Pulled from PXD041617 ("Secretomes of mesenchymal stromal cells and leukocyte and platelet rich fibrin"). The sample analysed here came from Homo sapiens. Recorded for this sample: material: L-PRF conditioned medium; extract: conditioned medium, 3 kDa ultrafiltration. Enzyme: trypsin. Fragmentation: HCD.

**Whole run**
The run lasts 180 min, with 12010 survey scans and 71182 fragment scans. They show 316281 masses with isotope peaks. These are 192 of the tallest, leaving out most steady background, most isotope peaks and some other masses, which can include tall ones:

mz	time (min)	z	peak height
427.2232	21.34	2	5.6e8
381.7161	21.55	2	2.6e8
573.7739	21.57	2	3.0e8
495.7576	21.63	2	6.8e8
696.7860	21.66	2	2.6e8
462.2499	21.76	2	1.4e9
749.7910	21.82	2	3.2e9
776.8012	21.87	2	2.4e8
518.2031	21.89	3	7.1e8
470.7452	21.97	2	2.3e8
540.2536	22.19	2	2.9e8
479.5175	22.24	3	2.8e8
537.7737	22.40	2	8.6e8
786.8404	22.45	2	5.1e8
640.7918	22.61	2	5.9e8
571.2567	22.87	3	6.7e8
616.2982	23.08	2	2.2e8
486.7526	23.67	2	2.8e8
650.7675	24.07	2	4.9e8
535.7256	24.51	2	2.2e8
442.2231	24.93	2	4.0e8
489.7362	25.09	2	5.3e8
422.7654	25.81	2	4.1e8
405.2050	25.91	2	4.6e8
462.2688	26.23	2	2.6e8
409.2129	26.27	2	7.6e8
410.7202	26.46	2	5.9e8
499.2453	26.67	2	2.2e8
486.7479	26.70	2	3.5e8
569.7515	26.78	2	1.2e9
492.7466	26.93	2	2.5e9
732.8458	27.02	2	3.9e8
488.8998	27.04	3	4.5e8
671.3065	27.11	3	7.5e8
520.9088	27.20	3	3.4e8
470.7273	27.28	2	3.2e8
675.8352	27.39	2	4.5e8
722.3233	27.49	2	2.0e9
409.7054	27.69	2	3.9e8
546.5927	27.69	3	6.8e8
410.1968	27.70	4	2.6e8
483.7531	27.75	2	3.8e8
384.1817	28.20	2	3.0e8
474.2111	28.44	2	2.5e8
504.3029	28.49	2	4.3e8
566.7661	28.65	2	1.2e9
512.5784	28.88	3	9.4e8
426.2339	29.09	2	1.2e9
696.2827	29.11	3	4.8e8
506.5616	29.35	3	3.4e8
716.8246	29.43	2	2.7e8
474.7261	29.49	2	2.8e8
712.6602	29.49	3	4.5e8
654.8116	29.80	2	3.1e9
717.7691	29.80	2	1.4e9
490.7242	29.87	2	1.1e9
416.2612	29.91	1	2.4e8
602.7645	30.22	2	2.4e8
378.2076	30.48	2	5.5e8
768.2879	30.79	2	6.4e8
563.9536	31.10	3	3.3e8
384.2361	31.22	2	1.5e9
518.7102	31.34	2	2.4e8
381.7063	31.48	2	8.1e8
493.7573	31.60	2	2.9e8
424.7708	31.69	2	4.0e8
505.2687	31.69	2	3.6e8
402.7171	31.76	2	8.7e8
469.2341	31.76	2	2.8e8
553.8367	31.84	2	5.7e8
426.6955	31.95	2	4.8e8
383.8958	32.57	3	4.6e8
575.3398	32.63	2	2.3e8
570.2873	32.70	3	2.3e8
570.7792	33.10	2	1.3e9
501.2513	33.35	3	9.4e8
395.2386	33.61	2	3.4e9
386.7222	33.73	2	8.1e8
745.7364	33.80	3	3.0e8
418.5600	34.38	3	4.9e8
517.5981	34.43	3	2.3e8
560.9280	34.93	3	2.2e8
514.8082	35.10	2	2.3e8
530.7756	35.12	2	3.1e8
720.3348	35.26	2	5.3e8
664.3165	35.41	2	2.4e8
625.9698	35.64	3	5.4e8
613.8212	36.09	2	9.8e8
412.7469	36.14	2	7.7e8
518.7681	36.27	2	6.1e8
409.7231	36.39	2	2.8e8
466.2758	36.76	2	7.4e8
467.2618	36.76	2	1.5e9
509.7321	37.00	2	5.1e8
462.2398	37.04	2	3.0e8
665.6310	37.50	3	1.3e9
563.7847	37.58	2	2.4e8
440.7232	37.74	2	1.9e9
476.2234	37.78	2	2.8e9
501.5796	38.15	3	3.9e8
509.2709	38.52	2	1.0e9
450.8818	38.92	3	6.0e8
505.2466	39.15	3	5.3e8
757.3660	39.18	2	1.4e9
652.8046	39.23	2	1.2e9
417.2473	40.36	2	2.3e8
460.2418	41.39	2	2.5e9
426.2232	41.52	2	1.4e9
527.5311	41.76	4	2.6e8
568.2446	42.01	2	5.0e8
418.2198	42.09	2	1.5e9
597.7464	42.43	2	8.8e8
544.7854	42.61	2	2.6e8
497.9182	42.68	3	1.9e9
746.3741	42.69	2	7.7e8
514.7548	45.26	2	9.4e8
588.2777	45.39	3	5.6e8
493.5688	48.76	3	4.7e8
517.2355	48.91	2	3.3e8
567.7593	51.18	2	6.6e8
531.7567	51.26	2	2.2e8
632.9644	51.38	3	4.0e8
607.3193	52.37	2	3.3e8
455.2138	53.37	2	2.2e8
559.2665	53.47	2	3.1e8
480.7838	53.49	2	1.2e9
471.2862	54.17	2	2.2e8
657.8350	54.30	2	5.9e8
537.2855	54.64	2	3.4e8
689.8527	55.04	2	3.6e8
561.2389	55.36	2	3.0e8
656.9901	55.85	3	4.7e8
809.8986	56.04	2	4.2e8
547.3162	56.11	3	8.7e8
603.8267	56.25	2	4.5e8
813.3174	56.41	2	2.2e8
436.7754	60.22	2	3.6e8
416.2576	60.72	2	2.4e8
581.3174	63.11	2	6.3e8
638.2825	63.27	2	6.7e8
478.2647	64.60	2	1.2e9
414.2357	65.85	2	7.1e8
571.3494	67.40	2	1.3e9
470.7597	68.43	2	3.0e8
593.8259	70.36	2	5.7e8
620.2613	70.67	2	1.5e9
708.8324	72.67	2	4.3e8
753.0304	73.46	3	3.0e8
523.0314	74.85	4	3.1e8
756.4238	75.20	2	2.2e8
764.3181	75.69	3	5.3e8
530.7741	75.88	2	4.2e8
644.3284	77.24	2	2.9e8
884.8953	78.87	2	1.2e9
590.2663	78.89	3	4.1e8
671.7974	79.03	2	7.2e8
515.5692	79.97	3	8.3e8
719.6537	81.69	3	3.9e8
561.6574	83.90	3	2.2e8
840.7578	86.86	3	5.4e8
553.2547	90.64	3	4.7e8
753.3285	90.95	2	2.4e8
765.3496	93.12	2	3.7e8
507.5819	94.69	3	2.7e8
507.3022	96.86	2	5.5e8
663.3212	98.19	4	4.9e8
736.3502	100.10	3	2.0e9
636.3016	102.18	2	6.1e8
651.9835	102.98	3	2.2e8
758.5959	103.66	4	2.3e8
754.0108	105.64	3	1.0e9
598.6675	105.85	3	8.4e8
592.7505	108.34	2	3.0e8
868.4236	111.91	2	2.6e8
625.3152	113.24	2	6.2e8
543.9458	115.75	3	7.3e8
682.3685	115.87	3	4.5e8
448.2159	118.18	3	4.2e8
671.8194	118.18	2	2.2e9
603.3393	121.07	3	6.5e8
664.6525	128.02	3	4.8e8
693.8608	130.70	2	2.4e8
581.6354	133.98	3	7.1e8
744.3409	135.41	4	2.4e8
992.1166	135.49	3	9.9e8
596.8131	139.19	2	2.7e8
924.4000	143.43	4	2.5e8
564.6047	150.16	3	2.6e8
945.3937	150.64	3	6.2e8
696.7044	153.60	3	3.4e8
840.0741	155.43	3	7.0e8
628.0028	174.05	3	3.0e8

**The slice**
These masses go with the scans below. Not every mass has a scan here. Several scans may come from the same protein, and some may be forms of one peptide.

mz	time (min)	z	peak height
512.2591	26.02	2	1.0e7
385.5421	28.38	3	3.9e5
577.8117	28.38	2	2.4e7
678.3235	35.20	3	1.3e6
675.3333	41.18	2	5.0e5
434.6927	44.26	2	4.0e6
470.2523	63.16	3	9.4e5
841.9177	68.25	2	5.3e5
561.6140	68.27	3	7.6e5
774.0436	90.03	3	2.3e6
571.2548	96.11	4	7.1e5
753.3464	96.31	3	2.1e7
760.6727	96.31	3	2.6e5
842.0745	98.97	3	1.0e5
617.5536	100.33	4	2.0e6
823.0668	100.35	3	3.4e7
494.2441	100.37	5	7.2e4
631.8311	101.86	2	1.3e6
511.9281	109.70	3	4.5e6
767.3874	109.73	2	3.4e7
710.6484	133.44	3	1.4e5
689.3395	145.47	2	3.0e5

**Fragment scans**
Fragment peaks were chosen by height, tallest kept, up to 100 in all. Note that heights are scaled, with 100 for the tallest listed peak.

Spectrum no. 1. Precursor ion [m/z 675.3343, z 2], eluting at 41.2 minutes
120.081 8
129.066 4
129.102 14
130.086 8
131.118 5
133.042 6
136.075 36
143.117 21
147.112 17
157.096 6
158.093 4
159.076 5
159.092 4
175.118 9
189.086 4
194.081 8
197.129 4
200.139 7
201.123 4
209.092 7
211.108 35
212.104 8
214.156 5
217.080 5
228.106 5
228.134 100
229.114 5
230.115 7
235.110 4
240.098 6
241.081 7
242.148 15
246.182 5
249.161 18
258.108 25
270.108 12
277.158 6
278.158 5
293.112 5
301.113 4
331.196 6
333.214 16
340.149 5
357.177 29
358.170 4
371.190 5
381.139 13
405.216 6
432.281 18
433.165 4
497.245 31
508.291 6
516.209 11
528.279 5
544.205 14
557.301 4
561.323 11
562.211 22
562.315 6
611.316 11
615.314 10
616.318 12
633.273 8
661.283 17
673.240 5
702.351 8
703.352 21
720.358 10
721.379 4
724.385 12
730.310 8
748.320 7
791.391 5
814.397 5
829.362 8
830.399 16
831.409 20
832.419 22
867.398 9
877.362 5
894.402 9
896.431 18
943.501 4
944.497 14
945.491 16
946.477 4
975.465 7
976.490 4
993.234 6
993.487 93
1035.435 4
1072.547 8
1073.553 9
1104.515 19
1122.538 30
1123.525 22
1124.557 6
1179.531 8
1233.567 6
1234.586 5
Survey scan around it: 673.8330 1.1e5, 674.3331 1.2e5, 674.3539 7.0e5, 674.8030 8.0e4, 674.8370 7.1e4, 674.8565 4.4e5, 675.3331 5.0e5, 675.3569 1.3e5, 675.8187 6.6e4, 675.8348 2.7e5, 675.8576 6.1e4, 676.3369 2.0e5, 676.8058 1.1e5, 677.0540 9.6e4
ID: VQEPGDYEVSVK
Probability correct: 99%
Fragment matches: 129.102 = y1-H2O, 130.086 = y1-NH3, 136.075 = imm. Y, 147.112 = y1, 200.139 = a2, 211.108 = b2-NH3, 228.134 = b2, 230.115 = internal QE-CO, 240.098 = internal QE-H2O, 246.182 = y2, 258.108 = internal QE, 270.108 = internal PGD, 293.112 = internal YE, 333.214 = y3, 340.149 = b3-NH3, 357.177 = b3, 432.281 = y4, 497.245 = y9²⁺, 561.323 = y5, 562.211 = internal PGDYE, 661.283 = internal PGDYEV, 724.385 = y6, 896.431 = y8, 975.465 = y9-H2O, 993.487 = y9, 1104.515 = y10-H2O, 1122.538 = y10, 1233.567 = y11-NH3

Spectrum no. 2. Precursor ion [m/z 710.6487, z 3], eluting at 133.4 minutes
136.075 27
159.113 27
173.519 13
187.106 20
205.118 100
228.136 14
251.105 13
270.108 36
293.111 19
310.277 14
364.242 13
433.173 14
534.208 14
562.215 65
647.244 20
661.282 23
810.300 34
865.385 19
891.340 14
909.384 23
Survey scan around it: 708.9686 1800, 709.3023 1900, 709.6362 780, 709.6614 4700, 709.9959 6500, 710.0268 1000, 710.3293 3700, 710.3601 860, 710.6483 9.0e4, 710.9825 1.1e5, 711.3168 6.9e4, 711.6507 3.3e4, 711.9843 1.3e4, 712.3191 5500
ID: DGSC[Carbamidomethyl]GVAYVVQEPGDYEVSV
Probability correct: 90%
Fragment matches: 136.075 = imm. Y, 187.106 = y2-H2O, 205.118 = y2, 228.136 = internal VQ, 270.108 = internal PGD, 293.111 = internal YE, 433.173 = internal PGDY, 562.215 = internal PGDYE, 647.244 = b7, 661.282 = internal PGDYEV, 810.300 = b8, 865.385 = y8, 909.384 = b9

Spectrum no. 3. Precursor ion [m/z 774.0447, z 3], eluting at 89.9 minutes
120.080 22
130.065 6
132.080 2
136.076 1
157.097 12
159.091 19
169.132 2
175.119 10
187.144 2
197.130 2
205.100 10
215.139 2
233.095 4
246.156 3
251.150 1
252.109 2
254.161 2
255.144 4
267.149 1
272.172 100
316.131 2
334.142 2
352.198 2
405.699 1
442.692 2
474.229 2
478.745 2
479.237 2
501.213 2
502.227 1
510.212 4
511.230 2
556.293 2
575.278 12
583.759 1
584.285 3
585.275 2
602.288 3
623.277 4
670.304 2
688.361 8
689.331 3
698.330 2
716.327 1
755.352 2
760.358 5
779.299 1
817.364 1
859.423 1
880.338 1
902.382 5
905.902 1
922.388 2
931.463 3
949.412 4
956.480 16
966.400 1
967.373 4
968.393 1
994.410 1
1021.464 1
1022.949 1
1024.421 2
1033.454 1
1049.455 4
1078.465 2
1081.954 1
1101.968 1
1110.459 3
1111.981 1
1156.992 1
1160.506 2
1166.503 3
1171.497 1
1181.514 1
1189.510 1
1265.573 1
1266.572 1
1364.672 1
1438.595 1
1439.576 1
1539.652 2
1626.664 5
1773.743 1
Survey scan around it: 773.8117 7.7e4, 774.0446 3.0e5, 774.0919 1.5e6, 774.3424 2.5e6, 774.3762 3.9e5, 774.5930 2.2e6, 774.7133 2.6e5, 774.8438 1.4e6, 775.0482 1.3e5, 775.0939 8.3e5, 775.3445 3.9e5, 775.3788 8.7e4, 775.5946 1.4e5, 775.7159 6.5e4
ID: NEEHIPDSPFVVPVASPSGDAR
Probability correct: 99%
Fragment matches: 120.080 = imm. F, 175.119 = y1, 246.156 = y2, 478.745 = y10²⁺, 501.213 = b9-H2O²⁺, 583.759 = b10²⁺, 584.285 = y6-H2O, 602.288 = y6, 623.277 = b5, 760.358 = y8, 859.423 = y9, 922.388 = b8, 956.480 = y10, 1166.503 = b10, 1265.573 = b11, 1266.572 = b11 isotope

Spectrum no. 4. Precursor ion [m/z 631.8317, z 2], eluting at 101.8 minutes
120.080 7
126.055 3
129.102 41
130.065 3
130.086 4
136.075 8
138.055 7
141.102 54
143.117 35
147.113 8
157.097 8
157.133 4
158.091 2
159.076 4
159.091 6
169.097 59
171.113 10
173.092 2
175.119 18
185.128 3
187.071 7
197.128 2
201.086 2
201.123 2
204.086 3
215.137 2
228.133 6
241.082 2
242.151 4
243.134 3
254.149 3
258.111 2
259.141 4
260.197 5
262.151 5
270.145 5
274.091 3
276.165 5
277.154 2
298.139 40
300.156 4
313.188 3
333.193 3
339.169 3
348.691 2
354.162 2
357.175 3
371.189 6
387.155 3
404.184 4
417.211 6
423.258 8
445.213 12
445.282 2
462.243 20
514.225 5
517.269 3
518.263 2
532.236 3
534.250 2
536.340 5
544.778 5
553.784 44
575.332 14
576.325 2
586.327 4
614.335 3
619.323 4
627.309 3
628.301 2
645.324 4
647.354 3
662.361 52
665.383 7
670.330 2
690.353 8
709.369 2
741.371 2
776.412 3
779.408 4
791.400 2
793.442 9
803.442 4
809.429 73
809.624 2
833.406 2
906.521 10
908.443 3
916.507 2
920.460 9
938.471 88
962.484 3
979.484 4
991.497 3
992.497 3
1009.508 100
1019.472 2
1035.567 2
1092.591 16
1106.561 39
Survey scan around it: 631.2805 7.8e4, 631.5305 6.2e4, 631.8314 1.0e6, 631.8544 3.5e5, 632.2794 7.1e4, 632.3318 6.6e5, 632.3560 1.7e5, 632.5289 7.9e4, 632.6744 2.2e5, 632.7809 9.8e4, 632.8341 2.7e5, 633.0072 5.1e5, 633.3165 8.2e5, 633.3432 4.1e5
ID: GVPAEFSIWTR
Probability correct: 99%
Fragment matches: 120.080 = imm. F, 129.102 = a2, 141.102 = internal PA-CO, 157.097 = b2, 158.091 = y1-NH3, 159.091 = imm. W, 169.097 = internal PA, 173.092 = internal AE-CO, 175.119 = y1, 197.128 = internal VP, 201.086 = internal AE, 201.123 = internal SI, 254.149 = b3, 259.141 = y2-NH3, 276.165 = y2, 298.139 = internal PAE, 462.243 = y3, 532.236 = internal PAEFS, 544.778 = y9-H2O²⁺, 553.784 = y9²⁺, 575.332 = y4, 645.324 = internal PAEFSI, 662.361 = y5, 809.429 = y6, 920.460 = y7-H2O, 938.471 = y7, 991.497 = y8-H2O, 992.497 = y8-H2O isotope, 1009.508 = y8, 1106.561 = y9

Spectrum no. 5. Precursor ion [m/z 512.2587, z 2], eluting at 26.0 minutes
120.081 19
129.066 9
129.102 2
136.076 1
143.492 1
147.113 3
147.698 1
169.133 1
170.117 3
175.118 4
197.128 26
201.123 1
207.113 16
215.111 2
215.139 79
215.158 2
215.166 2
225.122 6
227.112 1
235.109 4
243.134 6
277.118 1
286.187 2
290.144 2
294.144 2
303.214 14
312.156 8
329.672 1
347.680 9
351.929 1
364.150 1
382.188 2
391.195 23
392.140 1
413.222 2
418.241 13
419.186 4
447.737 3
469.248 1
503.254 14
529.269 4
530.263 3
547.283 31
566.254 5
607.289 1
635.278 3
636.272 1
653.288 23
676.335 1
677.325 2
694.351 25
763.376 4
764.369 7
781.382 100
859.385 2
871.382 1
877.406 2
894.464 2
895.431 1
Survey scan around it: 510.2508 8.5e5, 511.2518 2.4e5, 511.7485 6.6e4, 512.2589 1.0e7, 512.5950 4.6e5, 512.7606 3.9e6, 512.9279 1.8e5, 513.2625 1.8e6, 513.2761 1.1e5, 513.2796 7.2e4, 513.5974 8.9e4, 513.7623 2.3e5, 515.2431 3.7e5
ID: EISFEDRK
Probability correct: 99%
Fragment matches: 120.081 = imm. F, 129.102 = y1-H2O, 147.113 = y1, 201.123 = internal IS, 207.113 = internal SF-CO, 215.139 = a2, 225.122 = b2-H2O, 235.109 = internal SF, 243.134 = b2, 277.118 = internal FE, 286.187 = y2-NH3, 303.214 = y2, 312.156 = b3-H2O, 347.680 = y5²⁺, 364.150 = internal SFE, 382.188 = y6-H2O²⁺, 391.195 = y6²⁺, 418.241 = y3, 447.737 = y7²⁺, 503.254 = parent-H2O²⁺, 529.269 = y4-H2O, 547.283 = y4, 676.335 = y5-H2O, 677.325 = y5-NH3, 694.351 = y5, 763.376 = y6-H2O, 781.382 = y6, 859.385 = b7-H2O, 877.406 = b7, 894.464 = y7

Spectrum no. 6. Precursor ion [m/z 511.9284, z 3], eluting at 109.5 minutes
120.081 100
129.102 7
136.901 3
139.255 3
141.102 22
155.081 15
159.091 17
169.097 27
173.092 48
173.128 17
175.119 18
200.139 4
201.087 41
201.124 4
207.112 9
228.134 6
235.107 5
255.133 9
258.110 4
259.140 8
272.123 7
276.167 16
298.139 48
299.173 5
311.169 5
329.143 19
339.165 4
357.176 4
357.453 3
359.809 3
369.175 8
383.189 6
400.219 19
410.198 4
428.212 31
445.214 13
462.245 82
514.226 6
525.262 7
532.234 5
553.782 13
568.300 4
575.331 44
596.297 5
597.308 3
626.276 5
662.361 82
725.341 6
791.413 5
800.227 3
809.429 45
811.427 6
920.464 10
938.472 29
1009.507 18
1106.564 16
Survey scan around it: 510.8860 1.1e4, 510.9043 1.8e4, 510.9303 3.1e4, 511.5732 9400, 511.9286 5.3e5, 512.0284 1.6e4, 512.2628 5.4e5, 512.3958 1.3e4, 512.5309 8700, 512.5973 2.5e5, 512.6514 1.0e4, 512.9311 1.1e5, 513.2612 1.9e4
Relative to scan 4, the neutral mass is about 271.11 Da heavier. Shared peaks include that scan's y3, y4, y5, y6, y7, y8, y9 and y9²⁺. Shifted by that mass: scan 4's b2 to 428.212 (b5 here), b3 to 525.262 (b6 here).
ID: AEAGVPAEFSIWTR
Probability correct: 99%
Fragment matches: 120.081 = imm. F, 141.102 = internal PA-CO, 159.091 = imm. W, 169.097 = internal PA, 173.092 = a2, 173.128 = internal SI-CO, 175.119 = y1, 201.087 = b2, 201.124 = internal SI, 207.112 = internal FS-CO, 228.134 = internal AGV, 235.107 = internal FS, 258.110 = internal EAG, 259.140 = y2-NH3, 272.123 = b3, 276.167 = y2, 298.139 = internal PAE, 329.143 = b4, 357.176 = internal EAGV, 400.219 = a5, 410.198 = b5-H2O, 428.212 = b5, 445.214 = y3-NH3, 462.245 = y3, 525.262 = b6, 553.782 = y9²⁺, 575.331 = y4, 596.297 = b7, 662.361 = y5, 725.341 = b8, 791.413 = y6-H2O, 809.429 = y6, 920.464 = y7-H2O, 938.472 = y7, 1009.507 = y8, 1106.564 = y9

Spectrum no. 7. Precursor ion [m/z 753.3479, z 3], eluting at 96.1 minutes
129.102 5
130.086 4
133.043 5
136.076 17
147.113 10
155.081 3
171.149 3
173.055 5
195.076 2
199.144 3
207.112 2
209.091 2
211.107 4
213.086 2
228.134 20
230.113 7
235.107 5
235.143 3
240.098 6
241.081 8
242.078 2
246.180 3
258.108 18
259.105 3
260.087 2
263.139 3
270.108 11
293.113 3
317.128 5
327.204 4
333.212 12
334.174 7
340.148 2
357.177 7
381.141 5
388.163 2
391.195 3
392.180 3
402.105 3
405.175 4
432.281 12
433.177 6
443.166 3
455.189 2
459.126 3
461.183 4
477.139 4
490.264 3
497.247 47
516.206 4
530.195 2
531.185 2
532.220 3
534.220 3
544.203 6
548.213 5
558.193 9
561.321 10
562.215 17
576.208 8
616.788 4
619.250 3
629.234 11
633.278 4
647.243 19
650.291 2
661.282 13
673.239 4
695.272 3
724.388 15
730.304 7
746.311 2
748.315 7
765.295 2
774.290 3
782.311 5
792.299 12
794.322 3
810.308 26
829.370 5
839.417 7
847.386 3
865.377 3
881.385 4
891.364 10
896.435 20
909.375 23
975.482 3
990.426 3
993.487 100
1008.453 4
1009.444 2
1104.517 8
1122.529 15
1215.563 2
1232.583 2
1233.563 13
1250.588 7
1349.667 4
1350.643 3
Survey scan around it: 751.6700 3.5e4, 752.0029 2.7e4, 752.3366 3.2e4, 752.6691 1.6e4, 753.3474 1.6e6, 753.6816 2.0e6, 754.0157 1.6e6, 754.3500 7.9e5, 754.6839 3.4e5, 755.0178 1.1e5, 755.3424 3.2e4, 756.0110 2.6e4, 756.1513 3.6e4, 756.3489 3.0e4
Compared with scan 2, this peptide measures about 128.10 Da heavier. Shared peaks include that scan's b7, b8 and b9. Shifted by that mass: that scan's y2 to 333.212 (y3 here), y8 to 993.487 (y9 here).
ID: DGSC[Carbamidomethyl]GVAYVVQEPGDYEVSVK
Probability correct: 99%
Fragment matches: 129.102 = y1-H2O, 130.086 = y1-NH3, 133.043 = imm. C(cam), 136.076 = imm. Y, 147.113 = y1, 155.081 = internal PG, 171.149 = internal VV-CO, 173.055 = b2, 199.144 = internal VV, 207.112 = internal AY-CO, 228.134 = internal VQ, 230.113 = internal QE-CO, 235.107 = internal AY, 235.143 = internal YV-CO, 240.098 = internal QE-H2O, 242.078 = b3-H2O, 246.180 = y2, 258.108 = internal QE, 260.087 = b3, 263.139 = internal YV, 270.108 = internal PGD, 293.113 = internal YE, 317.128 = internal C[Carbamidomethyl]GV, 327.204 = internal VVQ, 333.212 = y3, 334.174 = internal VAY, 357.177 = internal VQE, 388.163 = internal C[Carbamidomethyl]GVA, 391.195 = internal GVAY, 392.180 = internal YEV, 402.105 = b4-H2O, 432.281 = y4, 459.126 = b5-H2O, 477.139 = b5, 490.264 = internal YVVQ, 497.247 = y9²⁺, 548.213 = a6, 558.193 = b6-H2O, 561.321 = y5, 562.215 = internal PGDYE, 576.208 = b6, 616.788 = y11-H2O²⁺, 619.250 = a7, 629.234 = b7-H2O, 647.243 = b7, 661.282 = internal PGDYEV, 724.388 = y6, 782.311 = a8, 792.299 = b8-H2O, 810.308 = b8, 839.417 = y7, 881.385 = a9, 891.364 = b9-H2O, 896.435 = y8, 909.375 = b9, 975.482 = y9-H2O, 990.426 = b10-H2O, 993.487 = y9, 1008.453 = b10, 1104.517 = y10-H2O, 1122.529 = y10, 1232.583 = y11-H2O, 1233.563 = y11-NH3, 1250.588 = y11, 1349.667 = y12

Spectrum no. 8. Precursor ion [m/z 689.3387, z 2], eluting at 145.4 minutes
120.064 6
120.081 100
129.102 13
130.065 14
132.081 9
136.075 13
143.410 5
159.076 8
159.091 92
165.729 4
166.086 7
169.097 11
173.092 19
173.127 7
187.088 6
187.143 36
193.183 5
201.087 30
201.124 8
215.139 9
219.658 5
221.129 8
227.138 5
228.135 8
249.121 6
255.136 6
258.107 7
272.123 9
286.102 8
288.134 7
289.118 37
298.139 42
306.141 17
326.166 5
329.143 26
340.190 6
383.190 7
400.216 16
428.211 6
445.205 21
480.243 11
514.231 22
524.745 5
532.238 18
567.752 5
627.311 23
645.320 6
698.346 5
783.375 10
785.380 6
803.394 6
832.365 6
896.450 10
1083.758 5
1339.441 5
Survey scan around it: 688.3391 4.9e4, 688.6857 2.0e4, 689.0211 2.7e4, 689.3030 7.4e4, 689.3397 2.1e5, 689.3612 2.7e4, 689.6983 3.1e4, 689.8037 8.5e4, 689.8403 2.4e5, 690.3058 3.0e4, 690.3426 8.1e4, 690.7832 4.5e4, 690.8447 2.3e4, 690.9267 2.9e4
Compared with scan 6, this peptide measures about 156.10 Da lighter. The peaks in common include scan 6's b2, b3, b4 and b5. Moved by the same mass: that scan's y2 to 120.064 (y1 here), y3 to 306.141 (y2 here).
ID: AEAGVPAEFSIWT
Probability correct: 99%
Fragment matches: 120.064 = y1, 120.081 = imm. F, 159.091 = imm. W, 173.092 = a2, 201.087 = b2, 228.135 = internal AGV, 258.107 = internal EAG, 272.123 = b3, 288.134 = y2-H2O, 298.139 = internal PAE, 306.141 = y2, 329.143 = b4, 400.216 = a5, 428.211 = b5, 445.205 = internal PAEF, 532.238 = internal PAEFS, 645.320 = internal PAEFSI

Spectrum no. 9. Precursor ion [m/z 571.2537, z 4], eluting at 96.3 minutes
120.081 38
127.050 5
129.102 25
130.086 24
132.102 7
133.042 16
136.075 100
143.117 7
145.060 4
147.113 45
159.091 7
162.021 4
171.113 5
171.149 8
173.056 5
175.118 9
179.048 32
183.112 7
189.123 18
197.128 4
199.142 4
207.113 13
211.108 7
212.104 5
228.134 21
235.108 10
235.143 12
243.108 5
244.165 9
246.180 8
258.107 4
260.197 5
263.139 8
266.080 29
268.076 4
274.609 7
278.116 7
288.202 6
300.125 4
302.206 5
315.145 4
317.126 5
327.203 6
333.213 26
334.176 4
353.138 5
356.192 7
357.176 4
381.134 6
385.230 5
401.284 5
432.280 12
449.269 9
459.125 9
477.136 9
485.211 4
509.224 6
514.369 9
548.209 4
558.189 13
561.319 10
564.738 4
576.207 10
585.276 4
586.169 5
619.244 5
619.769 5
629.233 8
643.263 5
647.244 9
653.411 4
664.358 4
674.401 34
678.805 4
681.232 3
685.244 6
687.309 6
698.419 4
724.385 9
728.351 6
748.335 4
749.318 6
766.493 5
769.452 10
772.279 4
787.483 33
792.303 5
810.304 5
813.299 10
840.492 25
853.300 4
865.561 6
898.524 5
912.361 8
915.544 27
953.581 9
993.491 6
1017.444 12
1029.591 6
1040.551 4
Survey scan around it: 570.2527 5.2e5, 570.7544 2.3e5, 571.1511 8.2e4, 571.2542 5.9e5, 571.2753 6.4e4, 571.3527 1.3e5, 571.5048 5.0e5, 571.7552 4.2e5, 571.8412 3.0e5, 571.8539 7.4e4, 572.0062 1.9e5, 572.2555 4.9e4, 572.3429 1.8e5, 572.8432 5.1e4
Relative to scan 7, the neutral mass is about 23.96 Da heavier. Shared peaks include that scan's b7, b8, y1, y2, y3, y4, y5 and y6. Moved by the same mass, divided by the ion's charge: scan 7's y9 to 1017.444, y9²⁺ to 509.224.
ID: DGSC[Carbamidomethyl]GVAYVVQEPGDYEVSVK and an aluminium ion in place of three protons (+23.958 Da), position not fixed by the fragments
Probability correct: 90%
Fragment matches: 129.102 = y1-H2O, 130.086 = y1-NH3, 133.042 = imm. C(cam), 136.075 = imm. Y, 145.060 = a2, 147.113 = y1, 173.056 = b2, 228.134 = internal GVA, 246.180 = y2, 317.126 = internal C[Carbamidomethyl]GV, 327.203 = internal VVQ, 333.213 = y3, 334.176 = internal VAY, 357.176 = internal VQE, 432.280 = y4, 459.125 = b5-H2O, 477.136 = b5, 509.224 = y9²⁺, 548.209 = a6, 558.189 = b6-H2O, 561.319 = y5, 564.738 = y10-H2O²⁺, 576.207 = b6, 586.169 = internal PGD[Cation:Al]YE, 619.244 = a7, 629.233 = b7-H2O, 647.244 = b7, 687.309 = y12²⁺, 724.385 = y6, 792.303 = b8-H2O, 810.304 = b8, 1017.444 = y9

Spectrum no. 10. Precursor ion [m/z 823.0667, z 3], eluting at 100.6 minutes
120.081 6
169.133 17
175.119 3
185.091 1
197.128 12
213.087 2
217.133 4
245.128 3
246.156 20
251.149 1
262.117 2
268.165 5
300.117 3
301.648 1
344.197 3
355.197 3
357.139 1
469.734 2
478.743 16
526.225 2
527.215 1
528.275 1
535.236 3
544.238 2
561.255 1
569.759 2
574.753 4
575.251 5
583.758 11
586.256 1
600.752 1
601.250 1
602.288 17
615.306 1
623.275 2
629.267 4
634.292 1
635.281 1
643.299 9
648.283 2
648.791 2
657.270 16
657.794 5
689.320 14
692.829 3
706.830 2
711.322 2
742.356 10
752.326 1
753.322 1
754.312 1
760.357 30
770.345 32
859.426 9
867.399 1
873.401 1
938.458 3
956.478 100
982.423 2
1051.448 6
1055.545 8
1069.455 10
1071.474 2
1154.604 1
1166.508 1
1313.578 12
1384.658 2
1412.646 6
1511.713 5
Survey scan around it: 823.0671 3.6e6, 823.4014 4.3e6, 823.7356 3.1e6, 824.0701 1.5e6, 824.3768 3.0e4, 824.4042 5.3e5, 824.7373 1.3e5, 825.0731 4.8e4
Compared with scan 3, this peptide measures about 147.07 Da heavier. Recurring here: scan 3's y1, y2, y6, y8, y9, y10 and y10²⁺. Moved by the same mass: that scan's b5 to 770.345 (b6 here), b8 to 1069.455 (b9 here), b10 to 1313.578 (b11 here), b11 to 1412.646 (b12 here).
ID: FNEEHIPDSPFVVPVASPSGDAR
Probability correct: 99%
Fragment matches: 120.081 = imm. F, 169.133 = internal VP-CO, 175.119 = y1, 185.091 = internal SP, 197.128 = internal VP, 213.087 = internal PD, 217.133 = internal PF-CO, 245.128 = internal PF, 246.156 = y2, 251.149 = internal HI, 262.117 = b2, 268.165 = internal PVA, 300.117 = internal PDS, 301.648 = y6²⁺, 344.197 = internal PFV, 355.197 = internal PVAS, 357.139 = internal PSGD, 469.734 = y10-H2O²⁺, 478.743 = y10²⁺, 526.225 = b9-H2O²⁺, 528.275 = y11²⁺, 535.236 = b9²⁺, 544.238 = internal PDSPF, 574.753 = b10-H2O²⁺, 575.251 = b10-NH3²⁺, 583.758 = b10²⁺, 602.288 = y6, 648.283 = b11-H2O²⁺, 689.320 = y7, 706.830 = b12²⁺, 753.322 = b6-NH3, 760.357 = y8, 770.345 = b6, 859.426 = y9, 867.399 = b7, 956.478 = y10, 982.423 = b8, 1051.448 = b9-H2O, 1055.545 = y11, 1069.455 = b9, 1166.508 = b10, 1313.578 = b11, 1384.658 = a12, 1412.646 = b12, 1511.713 = b13

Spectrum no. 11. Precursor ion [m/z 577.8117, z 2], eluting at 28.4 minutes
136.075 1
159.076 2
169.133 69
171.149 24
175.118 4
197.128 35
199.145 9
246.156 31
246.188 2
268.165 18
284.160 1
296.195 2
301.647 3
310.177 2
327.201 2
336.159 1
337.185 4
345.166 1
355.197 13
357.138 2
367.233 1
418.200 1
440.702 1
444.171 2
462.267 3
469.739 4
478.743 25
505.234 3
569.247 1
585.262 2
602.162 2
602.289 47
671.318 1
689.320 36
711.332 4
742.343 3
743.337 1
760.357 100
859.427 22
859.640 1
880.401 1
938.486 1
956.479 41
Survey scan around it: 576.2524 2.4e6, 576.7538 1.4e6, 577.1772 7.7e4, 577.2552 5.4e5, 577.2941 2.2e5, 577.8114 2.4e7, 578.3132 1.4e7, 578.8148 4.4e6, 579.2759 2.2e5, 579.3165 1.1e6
Relative to scan 3, this peptide measures about 1165.50 Da lighter. Shared peaks include scan 3's y1, y2, y6, y8, y9, y10 and y10²⁺.
ID: VVPVASPSGDAR
Probability correct: 99%
Fragment matches: 159.076 = internal AS, 169.133 = internal VP-CO, 171.149 = a2, 175.118 = y1, 197.128 = internal VP, 199.145 = b2, 246.156 = y2, 268.165 = internal PVA, 296.195 = b3, 301.647 = y6²⁺, 336.159 = y7-H2O²⁺, 345.166 = y7²⁺, 355.197 = internal PVAS, 357.138 = internal PSGD, 367.233 = internal VPVA, 418.200 = y4, 469.739 = y10-H2O²⁺, 478.743 = y10²⁺, 505.234 = y5, 585.262 = y6-NH3, 602.289 = y6, 671.318 = y7-H2O, 689.320 = y7, 742.343 = y8-H2O, 743.337 = y8-NH3, 760.357 = y8, 859.427 = y9, 956.479 = y10

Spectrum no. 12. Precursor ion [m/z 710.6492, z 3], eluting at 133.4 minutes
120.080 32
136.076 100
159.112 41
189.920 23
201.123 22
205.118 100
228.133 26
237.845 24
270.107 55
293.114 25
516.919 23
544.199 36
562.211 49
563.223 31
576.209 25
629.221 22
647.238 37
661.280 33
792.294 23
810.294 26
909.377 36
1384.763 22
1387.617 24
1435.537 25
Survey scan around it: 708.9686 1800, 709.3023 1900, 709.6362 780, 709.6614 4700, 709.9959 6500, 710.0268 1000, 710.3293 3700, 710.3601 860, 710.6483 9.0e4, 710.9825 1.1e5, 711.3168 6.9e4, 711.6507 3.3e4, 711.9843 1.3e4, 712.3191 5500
Same precursor as scan 2 and at about the same time. Shared peaks include scan 2's b7, b8, b9 and y2.
ID: DGSC[Carbamidomethyl]GVAYVVQEPGDYEVSV
Probability correct: 90%
Fragment matches: 136.076 = imm. Y, 205.118 = y2, 228.133 = internal VQ, 270.107 = internal PGD, 293.114 = internal YE, 562.211 = internal PGDYE, 576.209 = b6, 647.238 = b7, 661.280 = internal PGDYEV, 792.294 = b8-H2O, 810.294 = b8, 909.377 = b9

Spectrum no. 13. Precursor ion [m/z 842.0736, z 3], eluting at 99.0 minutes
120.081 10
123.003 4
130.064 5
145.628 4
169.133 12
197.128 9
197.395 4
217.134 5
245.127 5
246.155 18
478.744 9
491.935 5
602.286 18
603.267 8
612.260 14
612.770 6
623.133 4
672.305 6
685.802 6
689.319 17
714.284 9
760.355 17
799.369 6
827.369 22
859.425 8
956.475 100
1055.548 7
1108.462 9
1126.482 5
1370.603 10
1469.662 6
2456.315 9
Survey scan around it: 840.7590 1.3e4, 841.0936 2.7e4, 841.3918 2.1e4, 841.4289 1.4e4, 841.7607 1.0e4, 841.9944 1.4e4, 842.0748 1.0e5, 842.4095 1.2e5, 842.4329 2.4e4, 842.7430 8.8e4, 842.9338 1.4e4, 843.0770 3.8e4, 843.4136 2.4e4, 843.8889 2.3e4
ID: FNEEH[Carbamidomethyl]IPDSPFVVPVASPSGDAR
Probability correct: 30%
Not ruled out: [Carbamidomethyl]-FNEEHIPDSPFVVPVASPSGDAR, 30%; FNEE[Carbamidomethyl]HIPDSPFVVPVASPSGDAR, 5%; FNE[Carbamidomethyl]EHIPDSPFVVPVASPSGDAR, 5%; anything else, 30%
The fragments leave the site open.
Fragment matches for the leading candidate: 120.081 = imm. F, 169.133 = internal VP-CO, 197.128 = internal VP, 217.134 = internal PF-CO, 245.127 = internal PF, 246.155 = y2, 478.744 = y10²⁺, 602.286 = y6, 603.267 = b10-H2O²⁺, 612.260 = b10²⁺, 685.802 = b11²⁺, 689.319 = y7, 714.284 = b5, 760.355 = y8, 799.369 = a6, 827.369 = b6, 859.425 = y9, 956.475 = y10, 1055.548 = y11, 1108.462 = b9-H2O, 1126.482 = b9, 1370.603 = b11, 1469.662 = b12

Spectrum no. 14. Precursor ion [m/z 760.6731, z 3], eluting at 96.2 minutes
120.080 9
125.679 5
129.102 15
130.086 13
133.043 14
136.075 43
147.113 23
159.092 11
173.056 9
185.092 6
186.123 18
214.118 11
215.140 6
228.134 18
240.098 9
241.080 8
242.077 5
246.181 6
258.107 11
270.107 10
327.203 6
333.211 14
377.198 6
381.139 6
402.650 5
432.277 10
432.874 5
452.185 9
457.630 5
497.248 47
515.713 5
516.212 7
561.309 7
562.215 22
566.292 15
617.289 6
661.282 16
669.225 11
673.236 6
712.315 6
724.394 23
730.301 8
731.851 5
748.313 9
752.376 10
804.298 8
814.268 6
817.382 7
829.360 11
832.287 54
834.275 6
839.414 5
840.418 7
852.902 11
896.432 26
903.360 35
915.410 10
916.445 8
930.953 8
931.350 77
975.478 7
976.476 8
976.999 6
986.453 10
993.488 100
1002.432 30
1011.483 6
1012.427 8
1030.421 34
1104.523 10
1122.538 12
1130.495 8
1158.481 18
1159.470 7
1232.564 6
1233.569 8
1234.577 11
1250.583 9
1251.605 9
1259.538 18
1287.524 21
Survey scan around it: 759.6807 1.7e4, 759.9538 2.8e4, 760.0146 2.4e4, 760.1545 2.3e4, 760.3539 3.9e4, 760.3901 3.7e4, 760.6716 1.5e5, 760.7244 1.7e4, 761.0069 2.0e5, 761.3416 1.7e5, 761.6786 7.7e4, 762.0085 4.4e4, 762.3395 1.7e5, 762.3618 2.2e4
ID: unknown

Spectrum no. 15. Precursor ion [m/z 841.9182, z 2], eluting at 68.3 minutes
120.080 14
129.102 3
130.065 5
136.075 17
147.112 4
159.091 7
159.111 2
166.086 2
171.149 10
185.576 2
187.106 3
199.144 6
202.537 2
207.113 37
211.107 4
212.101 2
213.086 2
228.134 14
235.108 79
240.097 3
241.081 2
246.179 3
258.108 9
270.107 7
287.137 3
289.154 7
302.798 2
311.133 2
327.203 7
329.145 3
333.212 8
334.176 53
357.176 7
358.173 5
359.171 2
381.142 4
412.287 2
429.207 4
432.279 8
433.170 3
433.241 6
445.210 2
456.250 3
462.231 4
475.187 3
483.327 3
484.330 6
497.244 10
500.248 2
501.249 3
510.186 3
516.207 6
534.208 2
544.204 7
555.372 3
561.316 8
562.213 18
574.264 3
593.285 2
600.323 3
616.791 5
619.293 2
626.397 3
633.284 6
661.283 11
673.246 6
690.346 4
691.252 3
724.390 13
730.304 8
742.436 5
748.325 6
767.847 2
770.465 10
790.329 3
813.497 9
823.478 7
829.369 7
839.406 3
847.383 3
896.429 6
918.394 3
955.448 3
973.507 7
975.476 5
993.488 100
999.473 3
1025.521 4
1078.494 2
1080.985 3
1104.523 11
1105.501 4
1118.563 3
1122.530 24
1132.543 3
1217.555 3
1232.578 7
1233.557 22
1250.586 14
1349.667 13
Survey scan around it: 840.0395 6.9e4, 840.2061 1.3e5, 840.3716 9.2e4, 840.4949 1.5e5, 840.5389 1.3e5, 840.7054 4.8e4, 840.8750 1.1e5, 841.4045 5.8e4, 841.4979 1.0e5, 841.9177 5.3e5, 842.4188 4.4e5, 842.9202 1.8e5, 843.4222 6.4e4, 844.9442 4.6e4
Against scan 1, this peptide measures about 333.17 Da heavier. Recurring here: scan 1's y2, y3, y4, y5, y6, y8, y9 and y9²⁺. Shifted by that mass: that scan's b3 to 690.346 (b6 here).
ID: AYVVQEPGDYEVSVK
Probability correct: 99%
Fragment matches: 129.102 = y1-H2O, 136.075 = imm. Y, 147.112 = y1, 159.111 = internal VS-CO, 171.149 = internal VV-CO, 187.106 = internal VS, 199.144 = internal VV, 207.113 = a2, 228.134 = internal VQ, 235.108 = b2, 240.097 = internal QE-H2O, 246.179 = y2, 258.108 = internal QE, 270.107 = internal PGD, 327.203 = internal VVQ, 333.212 = y3, 334.176 = b3, 357.176 = internal VQE, 432.279 = y4, 433.170 = internal PGDY, 433.241 = b4, 497.244 = y9²⁺, 561.316 = y5, 562.213 = internal PGDYE, 616.791 = y11-H2O²⁺, 661.283 = internal PGDYEV, 690.346 = b6, 724.390 = y6, 839.406 = y7, 896.429 = y8, 975.476 = y9-H2O, 993.488 = y9, 1104.523 = y10-H2O, 1105.501 = b10-NH3, 1122.530 = b10, 1232.578 = y11-H2O, 1233.557 = b11-H2O, 1250.586 = y11, 1349.667 = y12

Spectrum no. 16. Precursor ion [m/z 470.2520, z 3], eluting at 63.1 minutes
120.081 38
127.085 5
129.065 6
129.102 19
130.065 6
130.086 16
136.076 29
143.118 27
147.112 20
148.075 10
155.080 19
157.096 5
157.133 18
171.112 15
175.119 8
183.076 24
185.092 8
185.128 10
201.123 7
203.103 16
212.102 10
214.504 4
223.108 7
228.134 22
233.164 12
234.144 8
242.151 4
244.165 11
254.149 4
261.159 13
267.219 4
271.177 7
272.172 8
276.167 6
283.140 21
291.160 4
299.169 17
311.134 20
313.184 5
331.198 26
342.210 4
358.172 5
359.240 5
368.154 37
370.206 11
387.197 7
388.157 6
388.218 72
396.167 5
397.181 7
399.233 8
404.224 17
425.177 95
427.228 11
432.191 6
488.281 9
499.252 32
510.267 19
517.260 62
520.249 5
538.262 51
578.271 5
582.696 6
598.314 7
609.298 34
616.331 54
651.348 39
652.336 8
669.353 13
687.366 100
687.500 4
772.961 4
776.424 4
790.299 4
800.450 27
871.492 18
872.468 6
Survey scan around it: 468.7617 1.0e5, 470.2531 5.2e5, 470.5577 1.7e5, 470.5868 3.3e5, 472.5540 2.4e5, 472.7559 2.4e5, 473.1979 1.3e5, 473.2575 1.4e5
ID: [Glu->pyro-Glu]-EAGAGGLAIAVEGPSK
Probability correct: 70%
Not ruled out: anything else, 30%
Fragment matches: 129.065 = internal AG, 129.102 = y1-H2O, 130.086 = y1-NH3, 143.118 = internal GL-CO, 147.112 = y1, 155.080 = a2, 157.096 = y3-H2O²⁺, 157.133 = internal LA-CO, 171.112 = internal GL, 183.076 = b2, 185.092 = internal PS, 185.128 = internal LA, 212.102 = a3, 228.134 = internal GGL, 234.144 = y2, 242.151 = internal GLA, 283.140 = a4, 299.169 = internal AGGL, 311.134 = b4, 313.184 = y3-H2O, 331.198 = y3, 368.154 = b5, 370.206 = y4-H2O, 388.218 = y4, 397.181 = a6, 425.177 = b6, 499.252 = y5-H2O, 510.267 = a7, 517.260 = y5, 520.249 = b7-H2O, 538.262 = b7, 598.314 = y6-H2O, 609.298 = b8, 616.331 = y6, 669.353 = y7-H2O, 687.366 = y7, 800.450 = y8, 871.492 = y9

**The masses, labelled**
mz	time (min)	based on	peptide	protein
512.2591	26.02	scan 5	EISFEDRK	FLNA
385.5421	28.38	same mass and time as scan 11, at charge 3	VVPVASPSGDAR	FLNA
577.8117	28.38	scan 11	VVPVASPSGDAR	FLNA
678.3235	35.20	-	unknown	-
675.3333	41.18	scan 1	VQEPGDYEVSVK	FLNA
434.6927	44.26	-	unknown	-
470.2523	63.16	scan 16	[Glu->pyro-Glu]-EAGAGGLAIAVEGPSK (uncertain)	FLNA, if the peptide is right
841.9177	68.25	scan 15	AYVVQEPGDYEVSVK	FLNA
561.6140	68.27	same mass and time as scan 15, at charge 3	AYVVQEPGDYEVSVK	FLNA
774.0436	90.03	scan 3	NEEHIPDSPFVVPVASPSGDAR	FLNA
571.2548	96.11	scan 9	DGSC[Carbamidomethyl]GVAYVVQEPGDYEVSVK, carrying an aluminium ion in place of three protons (+23.958 Da) at an undetermined site	FLNA
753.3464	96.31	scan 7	DGSC[Carbamidomethyl]GVAYVVQEPGDYEVSVK	FLNA
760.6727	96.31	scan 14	unknown	-
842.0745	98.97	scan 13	FNEEH[Carbamidomethyl]IPDSPFVVPVASPSGDAR (only a guess)	FLNA, if the peptide is right
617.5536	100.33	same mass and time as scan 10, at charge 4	FNEEHIPDSPFVVPVASPSGDAR	FLNA
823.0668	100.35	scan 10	FNEEHIPDSPFVVPVASPSGDAR	FLNA
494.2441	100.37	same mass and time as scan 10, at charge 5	FNEEHIPDSPFVVPVASPSGDAR	FLNA
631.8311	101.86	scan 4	GVPAEFSIWTR	FLNA (or a close relative)
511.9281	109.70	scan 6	AEAGVPAEFSIWTR	FLNA
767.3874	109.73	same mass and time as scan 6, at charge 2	AEAGVPAEFSIWTR	FLNA
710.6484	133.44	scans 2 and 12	DGSC[Carbamidomethyl]GVAYVVQEPGDYEVSV	FLNA
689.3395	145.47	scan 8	AEAGVPAEFSIWT	FLNA

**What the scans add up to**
- Scans 1, 2, 3, 4, 5, 6, 7, 8, 9, 10, 11, 12 and 15: 11 peptides of Filamin-A (FLNA, P21333). These scans cover residues 2251-2264 and 2282-2333 of its 2647 residues. 1 of the peptides could also come from a close relative. Scans 13 and 16 may belong here too.